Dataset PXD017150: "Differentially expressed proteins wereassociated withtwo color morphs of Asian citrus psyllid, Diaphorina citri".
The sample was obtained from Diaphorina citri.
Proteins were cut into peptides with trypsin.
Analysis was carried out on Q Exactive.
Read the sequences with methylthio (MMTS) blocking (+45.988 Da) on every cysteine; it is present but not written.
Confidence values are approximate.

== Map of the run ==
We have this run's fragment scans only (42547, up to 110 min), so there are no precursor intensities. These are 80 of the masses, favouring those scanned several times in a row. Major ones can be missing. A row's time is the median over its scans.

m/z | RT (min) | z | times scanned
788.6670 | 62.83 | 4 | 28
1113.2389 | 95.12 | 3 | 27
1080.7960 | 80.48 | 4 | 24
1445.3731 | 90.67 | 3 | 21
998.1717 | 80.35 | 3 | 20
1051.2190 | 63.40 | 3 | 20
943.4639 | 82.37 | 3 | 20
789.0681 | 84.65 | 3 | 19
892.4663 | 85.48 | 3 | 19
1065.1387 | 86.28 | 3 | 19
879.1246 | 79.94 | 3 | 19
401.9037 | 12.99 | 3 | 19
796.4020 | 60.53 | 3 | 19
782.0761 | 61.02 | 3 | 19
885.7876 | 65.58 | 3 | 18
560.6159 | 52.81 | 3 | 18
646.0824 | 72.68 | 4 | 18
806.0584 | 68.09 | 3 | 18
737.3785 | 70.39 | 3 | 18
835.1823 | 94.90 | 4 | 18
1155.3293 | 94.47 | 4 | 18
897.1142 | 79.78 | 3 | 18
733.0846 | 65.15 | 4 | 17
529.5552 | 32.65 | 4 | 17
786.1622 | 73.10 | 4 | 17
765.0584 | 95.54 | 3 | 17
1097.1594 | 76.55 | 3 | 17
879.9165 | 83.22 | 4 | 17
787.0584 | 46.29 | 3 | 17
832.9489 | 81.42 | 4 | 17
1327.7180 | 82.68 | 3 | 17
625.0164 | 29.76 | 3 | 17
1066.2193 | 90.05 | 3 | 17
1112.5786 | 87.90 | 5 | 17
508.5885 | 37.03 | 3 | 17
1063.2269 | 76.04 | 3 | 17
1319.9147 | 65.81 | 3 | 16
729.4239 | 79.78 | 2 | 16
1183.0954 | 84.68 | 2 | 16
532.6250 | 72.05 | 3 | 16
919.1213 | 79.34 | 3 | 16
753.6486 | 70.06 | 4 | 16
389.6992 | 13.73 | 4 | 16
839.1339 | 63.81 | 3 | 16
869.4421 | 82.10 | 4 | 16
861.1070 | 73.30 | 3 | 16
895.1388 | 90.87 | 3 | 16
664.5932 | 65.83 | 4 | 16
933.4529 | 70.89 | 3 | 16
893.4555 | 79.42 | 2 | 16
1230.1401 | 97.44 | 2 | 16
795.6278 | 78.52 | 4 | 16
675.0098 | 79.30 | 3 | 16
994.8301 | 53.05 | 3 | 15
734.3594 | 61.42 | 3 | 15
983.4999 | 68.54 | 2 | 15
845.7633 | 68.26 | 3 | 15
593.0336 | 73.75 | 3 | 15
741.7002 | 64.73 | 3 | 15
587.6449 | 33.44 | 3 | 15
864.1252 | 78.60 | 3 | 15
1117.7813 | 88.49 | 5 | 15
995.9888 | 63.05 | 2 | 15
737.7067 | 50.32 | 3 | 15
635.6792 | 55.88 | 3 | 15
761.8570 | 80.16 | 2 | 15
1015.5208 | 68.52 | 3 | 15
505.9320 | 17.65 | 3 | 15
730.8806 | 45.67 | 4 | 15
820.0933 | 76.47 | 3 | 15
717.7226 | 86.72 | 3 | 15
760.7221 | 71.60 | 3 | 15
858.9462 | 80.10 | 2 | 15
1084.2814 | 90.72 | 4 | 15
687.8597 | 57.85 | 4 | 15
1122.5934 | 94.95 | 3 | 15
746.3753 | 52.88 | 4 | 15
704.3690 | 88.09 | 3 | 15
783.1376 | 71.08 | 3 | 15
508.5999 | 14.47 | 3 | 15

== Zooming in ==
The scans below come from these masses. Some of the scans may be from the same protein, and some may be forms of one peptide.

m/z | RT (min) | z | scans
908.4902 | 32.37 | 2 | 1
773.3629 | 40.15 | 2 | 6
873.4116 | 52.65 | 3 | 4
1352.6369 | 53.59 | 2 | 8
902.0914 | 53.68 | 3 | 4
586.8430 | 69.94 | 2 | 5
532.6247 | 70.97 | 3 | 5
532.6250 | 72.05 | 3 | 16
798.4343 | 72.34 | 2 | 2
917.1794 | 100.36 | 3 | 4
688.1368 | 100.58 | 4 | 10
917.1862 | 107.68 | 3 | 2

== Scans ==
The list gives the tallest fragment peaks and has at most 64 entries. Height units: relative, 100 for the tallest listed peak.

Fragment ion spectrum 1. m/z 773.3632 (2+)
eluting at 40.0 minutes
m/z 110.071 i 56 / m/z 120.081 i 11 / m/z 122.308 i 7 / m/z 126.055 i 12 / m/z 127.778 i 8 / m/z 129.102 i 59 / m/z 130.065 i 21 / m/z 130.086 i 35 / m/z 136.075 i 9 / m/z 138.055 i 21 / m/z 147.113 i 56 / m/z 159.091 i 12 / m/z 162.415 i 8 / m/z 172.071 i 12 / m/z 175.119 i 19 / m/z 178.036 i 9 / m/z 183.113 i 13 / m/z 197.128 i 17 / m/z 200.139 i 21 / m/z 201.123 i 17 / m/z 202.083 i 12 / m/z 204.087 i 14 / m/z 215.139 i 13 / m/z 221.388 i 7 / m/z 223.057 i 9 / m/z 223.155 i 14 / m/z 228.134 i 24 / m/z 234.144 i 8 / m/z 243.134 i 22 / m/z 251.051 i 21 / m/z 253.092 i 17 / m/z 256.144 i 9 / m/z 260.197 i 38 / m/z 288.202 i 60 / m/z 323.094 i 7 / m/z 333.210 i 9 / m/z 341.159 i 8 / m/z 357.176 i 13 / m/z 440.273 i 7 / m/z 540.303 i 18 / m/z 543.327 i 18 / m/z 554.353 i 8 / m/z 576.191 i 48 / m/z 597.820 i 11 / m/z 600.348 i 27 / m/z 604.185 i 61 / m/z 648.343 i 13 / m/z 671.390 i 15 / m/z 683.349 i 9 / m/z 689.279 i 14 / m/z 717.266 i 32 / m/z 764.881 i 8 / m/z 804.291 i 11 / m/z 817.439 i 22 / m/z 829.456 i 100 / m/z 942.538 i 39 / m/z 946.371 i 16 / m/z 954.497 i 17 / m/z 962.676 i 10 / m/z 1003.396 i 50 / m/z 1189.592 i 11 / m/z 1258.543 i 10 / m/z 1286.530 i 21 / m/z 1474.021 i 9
Peptide: CTTDHISAAGPWLK (confidence 99%)
Fragment annotation:
829.456 → y8
604.185 → b5
129.102 → y1-H2O
110.071 → imm. H
147.113 → y1
1003.396 → b10
576.191 → a5
942.538 → y9
260.197 → y2
130.086 → y1-NH3
717.266 → b6
600.348 → y5
1286.530 → b12
251.051 → b2
543.327 → y4
540.303 → y10^2
253.092 → internal DH
201.123 → internal IS
946.371 → b9
671.390 → y6
183.113 → internal IS-H2O
648.343 → y12^2
159.091 → imm. W
597.820 → y11^2
804.291 → b7
223.057 → a2
341.159 → internal GPW

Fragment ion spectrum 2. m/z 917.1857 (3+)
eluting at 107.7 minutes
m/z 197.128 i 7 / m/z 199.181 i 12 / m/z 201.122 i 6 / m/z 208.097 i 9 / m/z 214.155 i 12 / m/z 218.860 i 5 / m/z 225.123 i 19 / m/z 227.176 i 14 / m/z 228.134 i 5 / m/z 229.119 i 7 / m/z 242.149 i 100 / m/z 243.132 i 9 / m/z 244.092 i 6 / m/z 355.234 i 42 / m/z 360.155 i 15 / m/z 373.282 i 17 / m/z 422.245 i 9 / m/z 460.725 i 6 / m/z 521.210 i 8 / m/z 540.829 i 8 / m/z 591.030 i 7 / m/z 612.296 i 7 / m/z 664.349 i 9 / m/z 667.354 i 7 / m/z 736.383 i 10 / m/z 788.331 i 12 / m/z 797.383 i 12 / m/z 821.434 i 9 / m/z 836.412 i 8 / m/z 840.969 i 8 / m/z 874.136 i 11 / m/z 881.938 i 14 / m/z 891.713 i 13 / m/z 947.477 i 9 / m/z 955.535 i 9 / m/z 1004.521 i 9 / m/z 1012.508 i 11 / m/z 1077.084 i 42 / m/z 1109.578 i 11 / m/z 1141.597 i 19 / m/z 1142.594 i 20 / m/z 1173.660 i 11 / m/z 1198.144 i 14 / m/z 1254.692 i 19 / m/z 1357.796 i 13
Peptide: LQLLEPFDIWHGKDLEDLTILIK (confidence 90%)
Fragment annotation:
242.149 → b2
1077.084 → y18^2
355.234 → b3
1254.692 → y21^2
225.123 → b2-NH3
1141.597 → y19^2
373.282 → y3
360.155 → internal PFD
1198.144 → y20^2
227.176 → internal LL
1357.796 → y12
214.155 → a2
199.181 → internal LL-CO
243.132 → internal LE
840.969 → y14^2
229.119 → internal DI
201.122 → internal DI-CO

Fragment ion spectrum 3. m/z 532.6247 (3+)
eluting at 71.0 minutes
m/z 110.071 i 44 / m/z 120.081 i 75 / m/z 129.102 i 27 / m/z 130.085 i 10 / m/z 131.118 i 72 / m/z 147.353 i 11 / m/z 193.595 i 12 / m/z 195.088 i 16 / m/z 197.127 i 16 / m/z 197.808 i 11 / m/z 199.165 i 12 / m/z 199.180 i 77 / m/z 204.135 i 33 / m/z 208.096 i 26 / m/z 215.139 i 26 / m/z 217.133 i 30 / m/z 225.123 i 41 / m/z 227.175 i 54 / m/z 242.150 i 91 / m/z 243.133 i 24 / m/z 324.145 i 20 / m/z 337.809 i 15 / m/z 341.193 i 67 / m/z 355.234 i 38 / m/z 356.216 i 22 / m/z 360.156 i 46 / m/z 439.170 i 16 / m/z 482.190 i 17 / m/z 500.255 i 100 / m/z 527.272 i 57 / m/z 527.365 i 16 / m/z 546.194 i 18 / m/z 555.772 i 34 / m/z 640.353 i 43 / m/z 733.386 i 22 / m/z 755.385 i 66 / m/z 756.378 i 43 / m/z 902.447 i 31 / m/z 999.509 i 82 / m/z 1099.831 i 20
Compared with scan 2, the neutral mass is about 1153.68 Da lighter. The peaks in common include scan 2's b2 and b3. Moved by the same mass, divided by the ion's charge: that scan's y18^2 to 500.255 (y8^2 here).
Peptide: LQLLEPFDIWHGK (confidence 99%)
Fragment annotation:
500.255 → y8^2
242.150 → b2
999.509 → y8
199.180 → internal LL-CO
120.081 → imm. F
341.193 → y3
755.385 → y6
527.272 → y4
227.175 → internal LL
360.156 → internal PFD
110.071 → imm. H
640.353 → y5
225.123 → b2-NH3
355.234 → b3
555.772 → y9-H2O^2
204.135 → y2
902.447 → y7
129.102 → y1-H2O
215.139 → internal LE-CO
243.133 → internal LE
733.386 → y12-NH3^2
356.216 → internal LLE
324.145 → internal WH
195.088 → internal HG
130.085 → y1-NH3

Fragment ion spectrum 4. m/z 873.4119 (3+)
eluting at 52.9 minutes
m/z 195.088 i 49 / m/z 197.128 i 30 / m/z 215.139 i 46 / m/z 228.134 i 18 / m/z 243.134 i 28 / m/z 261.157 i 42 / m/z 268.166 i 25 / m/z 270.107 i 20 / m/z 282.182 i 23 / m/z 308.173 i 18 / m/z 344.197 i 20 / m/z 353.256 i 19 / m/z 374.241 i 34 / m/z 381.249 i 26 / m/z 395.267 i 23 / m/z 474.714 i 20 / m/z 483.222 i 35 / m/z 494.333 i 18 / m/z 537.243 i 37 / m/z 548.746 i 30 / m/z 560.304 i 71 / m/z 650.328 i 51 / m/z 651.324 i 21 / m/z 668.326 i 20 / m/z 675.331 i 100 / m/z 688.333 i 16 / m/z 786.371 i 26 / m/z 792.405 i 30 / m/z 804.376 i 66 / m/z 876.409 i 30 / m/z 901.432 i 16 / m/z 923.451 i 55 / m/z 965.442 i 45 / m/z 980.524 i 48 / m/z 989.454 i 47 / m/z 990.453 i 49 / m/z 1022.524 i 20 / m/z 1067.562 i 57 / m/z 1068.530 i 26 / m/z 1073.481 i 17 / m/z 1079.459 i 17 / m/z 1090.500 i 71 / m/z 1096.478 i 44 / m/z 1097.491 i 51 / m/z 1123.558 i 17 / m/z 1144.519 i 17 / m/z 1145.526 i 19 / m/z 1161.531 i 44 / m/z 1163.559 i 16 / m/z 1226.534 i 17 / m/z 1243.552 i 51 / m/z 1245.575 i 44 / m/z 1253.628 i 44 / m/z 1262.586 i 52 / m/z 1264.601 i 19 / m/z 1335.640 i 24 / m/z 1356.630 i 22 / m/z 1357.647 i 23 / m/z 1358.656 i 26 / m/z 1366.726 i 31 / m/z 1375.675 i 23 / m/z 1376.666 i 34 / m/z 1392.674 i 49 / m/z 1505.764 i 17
Peptide: GHLDNISNNMFLTATNAEN[Deamidated]GELNK (confidence 99%)
Fragment annotation:
675.331 → y6
1090.500 → y10
560.304 → y5
804.376 → y7
1262.586 → y12
650.328 → b6
1243.552 → b11
195.088 → b2
990.453 → y9 isotope
989.454 → y9
215.139 → internal LT
965.442 → b9
1096.478 → b10
1245.575 → y12-NH3
1161.531 → y11
261.157 → y2
537.243 → b5
483.222 → b9^2
374.241 → y3
548.746 → b10^2
197.128 → internal LT-H2O
243.134 → internal EL
786.371 → y7-H2O
1358.656 → y13-NH3
1375.675 → y13
1357.647 → y13-H2O
1356.630 → b12
474.714 → b9-NH3^2
1145.526 → y11-NH3 isotope
228.134 → internal NI
308.173 → b3
1079.459 → b10-NH3
1073.481 → y10-NH3
1226.534 → b11-NH3
1144.519 → y11-NH3
688.333 → y13^2

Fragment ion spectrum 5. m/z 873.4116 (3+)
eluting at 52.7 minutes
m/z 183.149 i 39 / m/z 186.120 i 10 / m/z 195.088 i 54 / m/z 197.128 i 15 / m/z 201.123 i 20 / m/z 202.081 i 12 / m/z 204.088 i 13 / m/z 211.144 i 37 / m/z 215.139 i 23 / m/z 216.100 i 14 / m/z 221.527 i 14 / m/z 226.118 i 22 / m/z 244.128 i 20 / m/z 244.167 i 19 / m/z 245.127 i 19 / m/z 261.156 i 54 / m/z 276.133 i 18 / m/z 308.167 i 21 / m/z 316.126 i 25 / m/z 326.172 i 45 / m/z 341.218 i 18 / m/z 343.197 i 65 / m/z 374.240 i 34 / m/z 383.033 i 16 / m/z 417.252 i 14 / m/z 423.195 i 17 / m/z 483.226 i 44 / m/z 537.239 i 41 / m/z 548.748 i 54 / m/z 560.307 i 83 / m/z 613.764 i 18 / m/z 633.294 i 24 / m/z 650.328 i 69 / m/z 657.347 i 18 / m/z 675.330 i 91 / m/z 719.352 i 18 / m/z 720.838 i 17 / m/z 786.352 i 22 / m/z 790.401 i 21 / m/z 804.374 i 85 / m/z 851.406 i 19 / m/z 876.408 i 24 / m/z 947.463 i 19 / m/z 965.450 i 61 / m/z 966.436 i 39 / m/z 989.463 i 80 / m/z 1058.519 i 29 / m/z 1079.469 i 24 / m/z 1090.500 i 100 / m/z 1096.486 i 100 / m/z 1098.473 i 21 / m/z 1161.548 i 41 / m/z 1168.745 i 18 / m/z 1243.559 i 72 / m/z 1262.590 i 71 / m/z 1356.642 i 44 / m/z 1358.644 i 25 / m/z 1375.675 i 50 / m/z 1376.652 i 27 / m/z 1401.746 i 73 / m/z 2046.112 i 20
Same precursor as scan 4 and at about the same time. Shared peaks include that scan's y5, y6, y7, y9, y10, y11, y12 and y13.
Peptide: GHLDNISNNMFLTATNAEN[Deamidated]GELNK (confidence 99%)
Fragment annotation:
1096.486 → b10
1090.500 → y10
675.330 → y6
804.374 → y7
560.307 → y5
989.463 → y9
1243.559 → b11
1262.590 → y12
650.328 → b6
965.450 → b9
195.088 → b2
261.156 → y2
548.748 → b10^2
1375.675 → y13
483.226 → b9^2
1356.642 → b12
1161.548 → y11
537.239 → b5
374.240 → y3
316.126 → internal SNN
1358.644 → y13-NH3
1079.469 → b10-NH3
633.294 → b6-NH3
215.139 → internal LT
786.352 → y7-H2O
308.167 → b3
201.123 → internal IS
244.128 → y2-NH3
851.406 → b8
719.352 → b7-H2O
613.764 → b11-NH3^2
423.195 → b4
720.838 → b13-NH3^2
197.128 → internal LT-H2O
216.100 → internal TN
202.081 → internal SN

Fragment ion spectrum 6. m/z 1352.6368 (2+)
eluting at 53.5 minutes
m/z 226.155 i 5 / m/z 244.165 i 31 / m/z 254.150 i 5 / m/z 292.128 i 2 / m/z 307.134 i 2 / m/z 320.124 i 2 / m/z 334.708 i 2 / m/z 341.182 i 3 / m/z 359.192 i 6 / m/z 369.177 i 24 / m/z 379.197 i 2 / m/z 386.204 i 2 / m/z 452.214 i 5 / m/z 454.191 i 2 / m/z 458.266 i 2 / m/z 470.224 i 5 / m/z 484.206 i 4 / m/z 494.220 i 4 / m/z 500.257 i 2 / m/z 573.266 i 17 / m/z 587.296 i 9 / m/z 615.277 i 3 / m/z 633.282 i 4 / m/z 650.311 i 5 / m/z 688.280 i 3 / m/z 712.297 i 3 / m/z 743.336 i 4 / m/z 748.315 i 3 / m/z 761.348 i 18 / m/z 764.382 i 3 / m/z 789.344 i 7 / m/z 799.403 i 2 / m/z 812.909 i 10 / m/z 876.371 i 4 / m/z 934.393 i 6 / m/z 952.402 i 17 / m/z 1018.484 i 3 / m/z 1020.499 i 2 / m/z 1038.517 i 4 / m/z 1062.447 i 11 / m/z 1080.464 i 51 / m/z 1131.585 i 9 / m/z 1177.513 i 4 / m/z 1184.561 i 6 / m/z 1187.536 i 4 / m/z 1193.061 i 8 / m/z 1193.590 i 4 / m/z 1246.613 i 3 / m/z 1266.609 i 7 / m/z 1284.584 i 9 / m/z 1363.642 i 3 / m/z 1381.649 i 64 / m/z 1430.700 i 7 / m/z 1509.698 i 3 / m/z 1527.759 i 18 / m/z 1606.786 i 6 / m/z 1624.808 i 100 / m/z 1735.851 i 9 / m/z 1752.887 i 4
Peptide: GFDPGVDTYQPPPSDGSSLTVEVDPK (confidence 99%)
Fragment annotation:
1624.808 → y16
1080.464 → b10
244.165 → y2
369.177 → internal DPGV
1527.759 → y15
761.348 → a8
573.266 → b6
952.402 → b9
1062.447 → b10-H2O
812.909 → y16^2
1735.851 → y17-NH3
1131.585 → y11
587.296 → y5
1193.061 → y23^2
789.344 → b8
1430.700 → y14
934.393 → b9-H2O
1184.561 → y23-NH3^2
359.192 → y3
1606.786 → y16-H2O
254.150 → internal PGV
470.224 → internal PGVDT
226.155 → y2-H2O
1177.513 → b11
1752.887 → y17
1246.613 → y12
764.382 → y15^2
341.182 → y3-H2O
379.197 → internal PPPS
292.128 → a3
458.266 → y4
320.124 → b3
454.191 → internal PPSDG

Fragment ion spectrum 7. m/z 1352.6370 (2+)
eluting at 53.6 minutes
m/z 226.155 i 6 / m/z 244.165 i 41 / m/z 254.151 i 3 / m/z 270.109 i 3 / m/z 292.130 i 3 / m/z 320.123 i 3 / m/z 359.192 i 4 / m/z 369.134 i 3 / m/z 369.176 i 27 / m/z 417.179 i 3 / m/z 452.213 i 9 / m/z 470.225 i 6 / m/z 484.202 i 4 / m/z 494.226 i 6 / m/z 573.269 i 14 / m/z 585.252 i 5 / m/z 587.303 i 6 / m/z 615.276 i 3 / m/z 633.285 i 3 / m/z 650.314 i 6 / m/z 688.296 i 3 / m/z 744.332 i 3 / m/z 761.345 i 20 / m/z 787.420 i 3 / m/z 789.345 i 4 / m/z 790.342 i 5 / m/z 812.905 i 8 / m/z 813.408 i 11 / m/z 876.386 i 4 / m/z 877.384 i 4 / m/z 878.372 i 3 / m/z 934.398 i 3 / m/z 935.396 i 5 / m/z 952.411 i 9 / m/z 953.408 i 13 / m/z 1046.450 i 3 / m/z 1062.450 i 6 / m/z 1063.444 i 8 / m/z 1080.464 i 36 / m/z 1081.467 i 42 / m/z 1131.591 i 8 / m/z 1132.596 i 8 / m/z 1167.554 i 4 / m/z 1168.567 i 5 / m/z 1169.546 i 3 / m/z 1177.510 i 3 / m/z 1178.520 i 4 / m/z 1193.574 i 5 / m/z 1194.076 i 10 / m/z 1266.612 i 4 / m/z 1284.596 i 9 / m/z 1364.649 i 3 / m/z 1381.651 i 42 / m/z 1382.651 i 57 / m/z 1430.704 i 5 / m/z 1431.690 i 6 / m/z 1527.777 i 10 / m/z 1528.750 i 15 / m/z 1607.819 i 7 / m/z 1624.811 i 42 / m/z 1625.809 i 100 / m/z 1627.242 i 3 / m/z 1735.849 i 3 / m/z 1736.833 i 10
The same precursor as scan 6 and at about the same time. Shared peaks include that scan's y2, y3, y5, y11, y14, y15, y16 and y16^2.
Peptide: GFDPGVDTYQPPPSDGSSLTVEVDPK (confidence 98%)
Fragment annotation:
1624.811 → y16
1081.467 → b10 isotope
244.165 → y2
1080.464 → b10
369.176 → internal DPGV
761.345 → a8
573.269 → b6
813.408 → y16^2 isotope
1527.777 → y15
952.411 → b9
1063.444 → b10-NH3
1132.596 → y11 isotope
812.905 → y16^2
1131.591 → y11
226.155 → y2-H2O
470.225 → internal PGVDT
1062.450 → b10-H2O
587.303 → y5
494.226 → internal PPPSD
1430.704 → y14
359.192 → y3
789.345 → b8
1178.520 → b11 isotope
633.285 → internal PGVDTY
787.420 → y7
320.123 → b3
254.151 → internal PGV
1177.510 → b11
688.296 → b7
934.398 → b9-H2O
1735.849 → y17-NH3
417.179 → b4
270.109 → internal DPG
292.130 → a3

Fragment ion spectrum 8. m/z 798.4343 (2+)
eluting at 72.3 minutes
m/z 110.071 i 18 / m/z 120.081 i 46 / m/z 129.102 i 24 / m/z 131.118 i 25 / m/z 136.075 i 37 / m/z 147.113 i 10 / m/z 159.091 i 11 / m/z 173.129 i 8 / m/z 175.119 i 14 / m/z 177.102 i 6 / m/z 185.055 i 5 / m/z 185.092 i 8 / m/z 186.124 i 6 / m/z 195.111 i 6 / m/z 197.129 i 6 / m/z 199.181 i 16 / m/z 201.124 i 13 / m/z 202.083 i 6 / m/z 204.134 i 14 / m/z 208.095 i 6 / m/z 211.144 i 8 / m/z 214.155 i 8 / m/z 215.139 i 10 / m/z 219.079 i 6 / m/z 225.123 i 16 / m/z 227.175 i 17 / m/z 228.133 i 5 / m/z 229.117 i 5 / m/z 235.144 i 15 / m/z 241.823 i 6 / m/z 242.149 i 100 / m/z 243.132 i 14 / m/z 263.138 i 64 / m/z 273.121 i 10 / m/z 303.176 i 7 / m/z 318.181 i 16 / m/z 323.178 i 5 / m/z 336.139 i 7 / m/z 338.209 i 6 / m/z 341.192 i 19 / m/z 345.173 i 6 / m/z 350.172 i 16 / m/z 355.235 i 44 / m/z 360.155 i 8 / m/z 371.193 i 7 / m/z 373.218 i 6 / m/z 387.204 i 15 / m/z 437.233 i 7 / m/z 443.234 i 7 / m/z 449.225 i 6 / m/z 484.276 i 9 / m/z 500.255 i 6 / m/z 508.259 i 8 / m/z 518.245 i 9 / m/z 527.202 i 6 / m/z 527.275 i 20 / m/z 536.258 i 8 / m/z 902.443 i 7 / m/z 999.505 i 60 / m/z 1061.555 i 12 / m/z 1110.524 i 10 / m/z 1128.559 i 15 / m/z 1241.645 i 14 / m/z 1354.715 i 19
Same neutral mass as scan 3, at another charge. Shared peaks include scan 3's b2, b3, y2, y3, y4, y7, y8 and y8^2.
Peptide: LQLLEPFDIWHGK (confidence 99%)
Fragment annotation:
242.149 → b2
999.505 → y8
120.081 → imm. F
355.235 → b3
129.102 → y1-H2O
527.275 → y4
1354.715 → y11
341.192 → y3
110.071 → imm. H
227.175 → internal LL
199.181 → internal LL-CO
225.123 → b2-NH3
1128.559 → y9
204.134 → y2
243.132 → internal LE
1241.645 → y10
201.124 → internal DI-CO
159.091 → imm. W
1110.524 → y9-H2O
215.139 → internal LE-CO
147.113 → y1
484.276 → internal QLLE
360.155 → internal PFD
214.155 → a2
902.443 → y7
437.233 → internal IWH
500.255 → y8^2
338.209 → b3-NH3
186.124 → y2-H2O
229.117 → internal DI

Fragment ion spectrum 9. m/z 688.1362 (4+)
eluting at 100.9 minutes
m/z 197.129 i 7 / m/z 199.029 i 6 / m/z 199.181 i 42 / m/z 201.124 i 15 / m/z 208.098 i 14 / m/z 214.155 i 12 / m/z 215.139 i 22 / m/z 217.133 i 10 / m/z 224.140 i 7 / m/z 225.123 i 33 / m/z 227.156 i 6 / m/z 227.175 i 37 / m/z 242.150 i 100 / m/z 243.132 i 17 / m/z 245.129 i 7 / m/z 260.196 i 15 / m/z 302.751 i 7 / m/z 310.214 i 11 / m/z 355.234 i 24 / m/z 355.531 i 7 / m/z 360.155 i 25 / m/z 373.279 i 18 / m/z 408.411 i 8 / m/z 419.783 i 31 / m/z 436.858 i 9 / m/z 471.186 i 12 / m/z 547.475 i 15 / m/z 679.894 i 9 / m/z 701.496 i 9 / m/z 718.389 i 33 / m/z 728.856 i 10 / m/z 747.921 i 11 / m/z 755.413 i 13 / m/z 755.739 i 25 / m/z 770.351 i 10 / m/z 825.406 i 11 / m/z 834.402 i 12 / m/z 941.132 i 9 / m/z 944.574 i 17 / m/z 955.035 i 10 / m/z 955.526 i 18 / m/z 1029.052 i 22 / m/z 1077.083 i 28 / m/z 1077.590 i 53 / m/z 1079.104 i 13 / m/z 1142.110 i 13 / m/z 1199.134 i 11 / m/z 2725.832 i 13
The same neutral mass as scan 2, at another charge, but 7 min earlier. Shared peaks include scan 2's b2, b3, y3 and y18^2.
Peptide: LQLLEPFDIWHGKDLEDLTILIK (confidence 90%)
Fragment annotation:
242.150 → b2
1077.590 → y18^2 isotope
718.389 → y18^3
225.123 → b2-NH3
1077.083 → y18^2
360.155 → internal PFD
355.234 → b3
373.279 → y3
944.574 → y8
260.196 → y2
214.155 → a2
747.921 → y13^2
955.035 → y16^2
224.140 → b2-H2O

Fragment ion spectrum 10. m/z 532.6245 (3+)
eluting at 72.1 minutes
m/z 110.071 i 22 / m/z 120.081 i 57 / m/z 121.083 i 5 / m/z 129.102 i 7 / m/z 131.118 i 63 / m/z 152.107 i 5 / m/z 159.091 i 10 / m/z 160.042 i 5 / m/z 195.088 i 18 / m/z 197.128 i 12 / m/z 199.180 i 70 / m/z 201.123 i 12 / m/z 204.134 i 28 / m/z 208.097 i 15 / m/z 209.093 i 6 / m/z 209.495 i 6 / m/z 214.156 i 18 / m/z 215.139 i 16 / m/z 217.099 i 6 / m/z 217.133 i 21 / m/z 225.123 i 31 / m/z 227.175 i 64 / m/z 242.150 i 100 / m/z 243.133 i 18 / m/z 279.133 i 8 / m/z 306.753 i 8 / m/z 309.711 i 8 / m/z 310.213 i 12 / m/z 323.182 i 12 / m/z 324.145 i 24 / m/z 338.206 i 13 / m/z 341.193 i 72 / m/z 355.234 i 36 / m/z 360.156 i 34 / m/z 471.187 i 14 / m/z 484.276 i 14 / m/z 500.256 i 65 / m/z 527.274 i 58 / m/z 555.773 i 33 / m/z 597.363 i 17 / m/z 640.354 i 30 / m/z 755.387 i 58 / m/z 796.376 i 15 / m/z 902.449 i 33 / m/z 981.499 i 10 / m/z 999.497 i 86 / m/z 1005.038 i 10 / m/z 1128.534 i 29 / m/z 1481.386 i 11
Same precursor as scan 3. Recurring here: scan 3's y2, y3, y4, y5, y6, y7, y8 and y8^2.
Peptide: LQLLEPFDIWHGK (confidence 99%)
Fragment annotation:
242.150 → b2
999.497 → y8
341.193 → y3
199.180 → internal LL-CO
500.256 → y8^2
227.175 → internal LL
527.274 → y4
755.387 → y6
120.081 → imm. F
355.234 → b3
360.156 → internal PFD
902.449 → y7
555.773 → y9-H2O^2
225.123 → b2-NH3
640.354 → y5
1128.534 → y9
204.134 → y2
324.145 → internal WH
110.071 → imm. H
214.156 → a2
195.088 → internal HG
243.133 → internal LE
597.363 → b5
215.139 → internal LE-CO
796.376 → internal PFDIWH
484.276 → internal QLLE
338.206 → b3-NH3
323.182 → y3-H2O
981.499 → y8-H2O
159.091 → imm. W
129.102 → y1-H2O
121.083 → imm. F isotope

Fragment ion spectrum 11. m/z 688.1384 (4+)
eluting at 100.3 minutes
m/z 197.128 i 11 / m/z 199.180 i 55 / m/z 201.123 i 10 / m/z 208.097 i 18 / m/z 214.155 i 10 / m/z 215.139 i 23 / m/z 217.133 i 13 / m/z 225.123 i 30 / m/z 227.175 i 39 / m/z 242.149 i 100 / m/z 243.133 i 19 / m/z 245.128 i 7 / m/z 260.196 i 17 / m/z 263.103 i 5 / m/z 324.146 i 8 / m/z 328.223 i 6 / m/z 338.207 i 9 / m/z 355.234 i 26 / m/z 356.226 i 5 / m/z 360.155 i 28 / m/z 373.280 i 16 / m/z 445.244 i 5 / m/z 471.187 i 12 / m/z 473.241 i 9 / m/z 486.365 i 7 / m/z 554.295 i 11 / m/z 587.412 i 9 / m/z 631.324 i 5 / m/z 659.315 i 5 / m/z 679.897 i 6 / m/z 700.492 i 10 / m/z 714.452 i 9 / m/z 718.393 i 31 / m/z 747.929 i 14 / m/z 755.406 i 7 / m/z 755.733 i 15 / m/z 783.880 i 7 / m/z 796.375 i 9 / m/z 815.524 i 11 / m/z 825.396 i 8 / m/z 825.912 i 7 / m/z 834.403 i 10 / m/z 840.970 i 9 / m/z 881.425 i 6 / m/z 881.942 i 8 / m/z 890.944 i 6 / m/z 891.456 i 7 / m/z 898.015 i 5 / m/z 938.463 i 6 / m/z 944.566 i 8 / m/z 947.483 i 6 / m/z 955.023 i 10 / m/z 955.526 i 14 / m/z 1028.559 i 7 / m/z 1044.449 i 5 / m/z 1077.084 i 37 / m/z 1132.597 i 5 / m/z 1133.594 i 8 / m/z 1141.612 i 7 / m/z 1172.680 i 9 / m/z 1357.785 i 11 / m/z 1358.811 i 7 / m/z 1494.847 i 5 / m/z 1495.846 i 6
The same precursor as scan 9. The peaks in common include scan 9's b3, y2, y3, y8, y13^2, y16^2, y18^2 and y18^3.
Peptide: LQLLEPFDIWHGKDLEDLTILIK (confidence 99%)
Fragment annotation:
242.149 → b2
199.180 → internal LL-CO
227.175 → internal LL
1077.084 → y18^2
718.393 → y18^3
225.123 → b2-NH3
360.155 → internal PFD
355.234 → b3
215.139 → internal LT
243.133 → internal LE
260.196 → y2
373.280 → y3
747.929 → y13^2
955.526 → y16^2 isotope
217.133 → internal PF-CO
1357.785 → y12
815.524 → y7
197.128 → internal LT-H2O
955.023 → y16^2
214.155 → a2
700.492 → y6
473.241 → internal PFDI
796.375 → internal PFDIWH
1172.680 → y10
840.970 → y14^2
587.412 → y5
338.207 → b3-NH3
324.146 → internal WH
944.566 → y8
1028.559 → y17^2
486.365 → y4
1141.612 → y19^2
245.128 → internal PF
1495.846 → y13 isotope
328.223 → internal LTI
263.103 → internal FD
1494.847 → y13
659.315 → internal PFDIW

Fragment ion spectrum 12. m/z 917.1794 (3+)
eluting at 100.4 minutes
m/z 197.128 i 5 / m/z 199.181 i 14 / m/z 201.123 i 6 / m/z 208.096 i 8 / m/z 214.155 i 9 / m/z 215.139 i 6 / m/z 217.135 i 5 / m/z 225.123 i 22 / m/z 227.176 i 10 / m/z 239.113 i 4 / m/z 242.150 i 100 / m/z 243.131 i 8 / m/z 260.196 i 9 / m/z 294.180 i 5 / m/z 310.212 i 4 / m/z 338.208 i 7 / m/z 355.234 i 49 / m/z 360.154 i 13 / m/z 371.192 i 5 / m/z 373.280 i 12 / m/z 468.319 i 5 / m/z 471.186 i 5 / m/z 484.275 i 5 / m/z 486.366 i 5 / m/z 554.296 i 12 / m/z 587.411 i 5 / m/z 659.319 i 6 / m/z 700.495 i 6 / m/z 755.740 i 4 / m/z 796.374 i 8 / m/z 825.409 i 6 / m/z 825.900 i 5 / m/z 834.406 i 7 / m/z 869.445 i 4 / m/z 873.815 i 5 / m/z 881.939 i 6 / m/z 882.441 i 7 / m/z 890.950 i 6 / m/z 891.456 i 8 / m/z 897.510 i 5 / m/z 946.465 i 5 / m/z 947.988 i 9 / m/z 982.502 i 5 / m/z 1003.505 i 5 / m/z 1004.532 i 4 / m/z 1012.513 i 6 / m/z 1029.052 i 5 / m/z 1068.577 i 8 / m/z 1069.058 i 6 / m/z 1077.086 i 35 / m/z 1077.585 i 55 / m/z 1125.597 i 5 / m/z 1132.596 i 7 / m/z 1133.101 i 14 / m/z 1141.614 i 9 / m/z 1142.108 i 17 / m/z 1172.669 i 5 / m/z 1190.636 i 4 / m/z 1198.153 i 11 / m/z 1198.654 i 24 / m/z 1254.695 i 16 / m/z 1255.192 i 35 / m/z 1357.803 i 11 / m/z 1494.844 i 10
Same neutral mass as scan 9, in a different charge state. The peaks in common include scan 9's b2, b3, y2, y3 and y18^2.
Peptide: LQLLEPFDIWHGKDLEDLTILIK (confidence 99%)
Fragment annotation:
242.150 → b2
1077.585 → y18^2 isotope
355.234 → b3
1077.086 → y18^2
1255.192 → y21^2 isotope
1198.654 → y20^2 isotope
225.123 → b2-NH3
1142.108 → y19^2 isotope
1254.695 → y21^2
1133.101 → y19-NH3^2
199.181 → internal LL-CO
360.154 → internal PFD
373.280 → y3
1198.153 → y20^2
1357.803 → y12
1494.844 → y13
227.176 → internal LL
214.155 → a2
260.196 → y2
1141.614 → y19^2
796.374 → internal PFDIWH
1068.577 → y18-NH3^2
338.208 → b3-NH3
1132.596 → b19^2
700.495 → y6
659.319 → internal PFDIW
215.139 → internal LT
468.319 → b4
197.128 → internal LT-H2O
897.510 → y15^2
1172.669 → y10
484.275 → internal QLLE
486.366 → y4
587.411 → y5

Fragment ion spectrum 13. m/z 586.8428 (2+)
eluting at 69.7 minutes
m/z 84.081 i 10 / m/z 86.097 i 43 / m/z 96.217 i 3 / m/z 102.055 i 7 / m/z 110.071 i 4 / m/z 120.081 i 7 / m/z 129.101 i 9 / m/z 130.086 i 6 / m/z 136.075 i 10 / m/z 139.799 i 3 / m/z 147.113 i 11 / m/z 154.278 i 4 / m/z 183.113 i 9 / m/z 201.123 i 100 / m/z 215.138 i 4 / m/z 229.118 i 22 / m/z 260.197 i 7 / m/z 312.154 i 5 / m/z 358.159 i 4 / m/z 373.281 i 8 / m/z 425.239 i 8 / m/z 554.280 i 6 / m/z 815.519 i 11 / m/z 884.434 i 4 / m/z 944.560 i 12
Relative to scan 9, the neutral mass is about 1576.84 Da lighter. Shared peaks include that scan's y2, y3 and y8.
Peptide: DLEDLTILIK (confidence 99%)
Fragment annotation:
201.123 → a2
86.097 → imm. L/I
229.118 → b2
944.560 → y8
815.519 → y7
147.113 → y1
84.081 → imm. K-NH3
129.101 → y1-H2O
373.281 → y3
260.197 → y2
102.055 → imm. E
130.086 → y1-NH3
215.138 → internal LT
358.159 → b3

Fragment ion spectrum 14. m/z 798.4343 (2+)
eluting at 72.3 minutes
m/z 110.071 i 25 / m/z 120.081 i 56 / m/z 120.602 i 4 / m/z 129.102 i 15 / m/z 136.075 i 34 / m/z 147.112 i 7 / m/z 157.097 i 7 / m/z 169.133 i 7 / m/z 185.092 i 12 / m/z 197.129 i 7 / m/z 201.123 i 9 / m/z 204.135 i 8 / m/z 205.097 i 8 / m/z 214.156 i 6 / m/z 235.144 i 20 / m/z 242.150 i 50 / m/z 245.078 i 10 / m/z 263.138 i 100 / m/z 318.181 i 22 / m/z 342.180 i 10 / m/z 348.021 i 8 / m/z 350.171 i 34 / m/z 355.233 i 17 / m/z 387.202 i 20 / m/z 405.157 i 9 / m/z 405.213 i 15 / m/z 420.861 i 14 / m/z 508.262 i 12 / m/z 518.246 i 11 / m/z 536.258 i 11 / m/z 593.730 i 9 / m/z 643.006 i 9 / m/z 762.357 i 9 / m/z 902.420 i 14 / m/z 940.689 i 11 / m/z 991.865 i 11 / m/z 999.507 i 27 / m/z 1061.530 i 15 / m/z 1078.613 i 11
The same precursor as scan 8 and at about the same time. The peaks in common include scan 8's b2, b3, y1, y2 and y8.
Peptide: LQLLEPFDIWHGK (confidence 90%)
Fragment annotation:
120.081 → imm. F
242.150 → b2
999.507 → y8
110.071 → imm. H
355.233 → b3
129.102 → y1-H2O
204.135 → y2
147.112 → y1
214.156 → a2

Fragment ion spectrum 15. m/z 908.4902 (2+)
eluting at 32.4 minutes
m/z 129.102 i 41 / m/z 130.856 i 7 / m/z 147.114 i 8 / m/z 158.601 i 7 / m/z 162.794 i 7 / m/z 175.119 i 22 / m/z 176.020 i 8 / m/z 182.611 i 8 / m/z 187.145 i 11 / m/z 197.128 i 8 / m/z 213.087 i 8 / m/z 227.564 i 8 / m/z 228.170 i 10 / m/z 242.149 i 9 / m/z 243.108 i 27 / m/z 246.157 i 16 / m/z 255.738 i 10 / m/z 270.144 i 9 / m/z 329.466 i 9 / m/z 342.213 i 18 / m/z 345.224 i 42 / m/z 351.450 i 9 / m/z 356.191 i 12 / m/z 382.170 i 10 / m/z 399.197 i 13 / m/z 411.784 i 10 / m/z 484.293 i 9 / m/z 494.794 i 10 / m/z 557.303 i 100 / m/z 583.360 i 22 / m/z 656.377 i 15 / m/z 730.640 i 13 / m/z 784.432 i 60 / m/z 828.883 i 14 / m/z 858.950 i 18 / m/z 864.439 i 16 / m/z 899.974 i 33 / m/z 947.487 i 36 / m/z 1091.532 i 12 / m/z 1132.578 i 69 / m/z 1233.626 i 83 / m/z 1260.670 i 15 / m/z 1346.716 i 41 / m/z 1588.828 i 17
Peptide: VKNQLTGQYGAVPDVAR (confidence 99%)
Fragment annotation:
557.303 → y5
1233.626 → y12
1132.578 → y11
784.432 → y8
345.224 → y3
1346.716 → y13
947.487 → y9
899.974 → prec-NH3^2
243.108 → internal NQ
583.360 → b5
175.119 → y1
342.213 → b3
858.950 → y16^2
1588.828 → y15
246.157 → y2
656.377 → y6
356.191 → internal NQL
228.170 → b2
242.149 → internal QL
197.128 → internal VP
213.087 → internal PD

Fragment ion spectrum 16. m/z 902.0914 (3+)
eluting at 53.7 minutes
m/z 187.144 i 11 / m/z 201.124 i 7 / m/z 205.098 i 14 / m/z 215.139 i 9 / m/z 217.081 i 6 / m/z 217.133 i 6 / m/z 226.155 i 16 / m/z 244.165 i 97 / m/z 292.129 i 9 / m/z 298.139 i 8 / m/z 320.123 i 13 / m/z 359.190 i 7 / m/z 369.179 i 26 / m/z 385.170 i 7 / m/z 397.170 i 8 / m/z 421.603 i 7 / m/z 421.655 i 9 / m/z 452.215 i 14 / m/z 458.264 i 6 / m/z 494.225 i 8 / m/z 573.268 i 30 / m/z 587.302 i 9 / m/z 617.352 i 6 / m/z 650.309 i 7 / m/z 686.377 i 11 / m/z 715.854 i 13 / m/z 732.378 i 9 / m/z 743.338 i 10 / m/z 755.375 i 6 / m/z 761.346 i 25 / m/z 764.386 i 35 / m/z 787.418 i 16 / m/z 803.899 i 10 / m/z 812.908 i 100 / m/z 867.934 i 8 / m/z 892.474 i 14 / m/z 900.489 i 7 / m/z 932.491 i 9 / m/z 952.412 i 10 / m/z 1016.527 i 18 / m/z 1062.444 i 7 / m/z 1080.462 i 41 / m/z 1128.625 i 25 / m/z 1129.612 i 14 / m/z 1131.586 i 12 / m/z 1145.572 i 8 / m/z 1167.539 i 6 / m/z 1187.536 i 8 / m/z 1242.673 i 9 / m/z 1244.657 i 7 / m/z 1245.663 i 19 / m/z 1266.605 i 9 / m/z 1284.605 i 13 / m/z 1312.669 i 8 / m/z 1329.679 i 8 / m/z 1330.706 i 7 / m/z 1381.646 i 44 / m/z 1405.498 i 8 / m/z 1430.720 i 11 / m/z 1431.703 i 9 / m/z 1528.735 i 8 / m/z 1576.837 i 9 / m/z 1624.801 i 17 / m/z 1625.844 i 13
Same neutral mass as scan 6, in a different charge state and at about the same time. Shared peaks include scan 6's y3, y4, y5, y11, y14, y15^2, y16 and y16^2.
Peptide: GFDPGVDTYQPPPSDGSSLTVEVDPK (confidence 99%)
Fragment annotation:
812.908 → y16^2
244.165 → y2
1080.462 → b10
764.386 → y15^2
573.268 → b6
369.179 → internal DPGV
1624.801 → y16
787.418 → y7
226.155 → y2-H2O
205.098 → b2
320.123 → b3
715.854 → y14^2
1131.586 → y11
686.377 → y6
187.144 → internal LT-CO
1430.720 → y14
952.412 → b9
803.899 → y16-H2O^2
587.302 → y5
292.129 → a3
215.139 → internal LT
397.170 → internal PPSD
494.225 → internal PPPSD
867.934 → y17-H2O^2
201.124 → internal SL
900.489 → y8
1062.444 → b10-H2O
359.190 → y3
458.264 → y4
755.375 → y15-H2O^2
217.081 → internal DT

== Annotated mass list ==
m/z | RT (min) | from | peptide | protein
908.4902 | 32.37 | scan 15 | VKNQLTGQYGAVPDVAR | Aconitate hydratase, mitochondrial (A0A3Q0IZI1)
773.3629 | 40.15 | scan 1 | CTTDHISAAGPWLK | Aconitate hydratase, mitochondrial (A0A3Q0IZI1)
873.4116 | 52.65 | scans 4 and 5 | GHLDNISNNMFLTATNAEN[Deamidated]GELNK | Aconitate hydratase, mitochondrial (A0A3Q0IZI1)
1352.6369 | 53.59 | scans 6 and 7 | GFDPGVDTYQPPPSDGSSLTVEVDPK | Aconitate hydratase, mitochondrial (A0A3Q0IZI1)
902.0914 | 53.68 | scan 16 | GFDPGVDTYQPPPSDGSSLTVEVDPK | Aconitate hydratase, mitochondrial (A0A3Q0IZI1)
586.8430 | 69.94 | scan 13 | DLEDLTILIK | Aconitate hydratase, mitochondrial (A0A3Q0IZI1)
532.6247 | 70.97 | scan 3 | LQLLEPFDIWHGK | Aconitate hydratase, mitochondrial (A0A3Q0IZI1)
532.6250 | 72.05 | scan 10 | LQLLEPFDIWHGK | Aconitate hydratase, mitochondrial (A0A3Q0IZI1)
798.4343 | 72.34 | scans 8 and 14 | LQLLEPFDIWHGK | Aconitate hydratase, mitochondrial (A0A3Q0IZI1)
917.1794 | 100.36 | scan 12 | LQLLEPFDIWHGKDLEDLTILIK | Aconitate hydratase, mitochondrial (A0A3Q0IZI1)
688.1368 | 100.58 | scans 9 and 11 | LQLLEPFDIWHGKDLEDLTILIK | Aconitate hydratase, mitochondrial (A0A3Q0IZI1)
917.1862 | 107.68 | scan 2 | LQLLEPFDIWHGKDLEDLTILIK | Aconitate hydratase, mitochondrial (A0A3Q0IZI1)

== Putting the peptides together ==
- Scans 1, 2, 3, 4, 5, 6, 7, 8, 9, 10, 11, 12, 13, 14, 15 and 16: 7 peptides of Aconitate hydratase, mitochondrial (LOC103510188, A0A3Q0IZI1). These scans cover residues 542-567, 571-593, 598-611 and 614-654 of its 788 residues.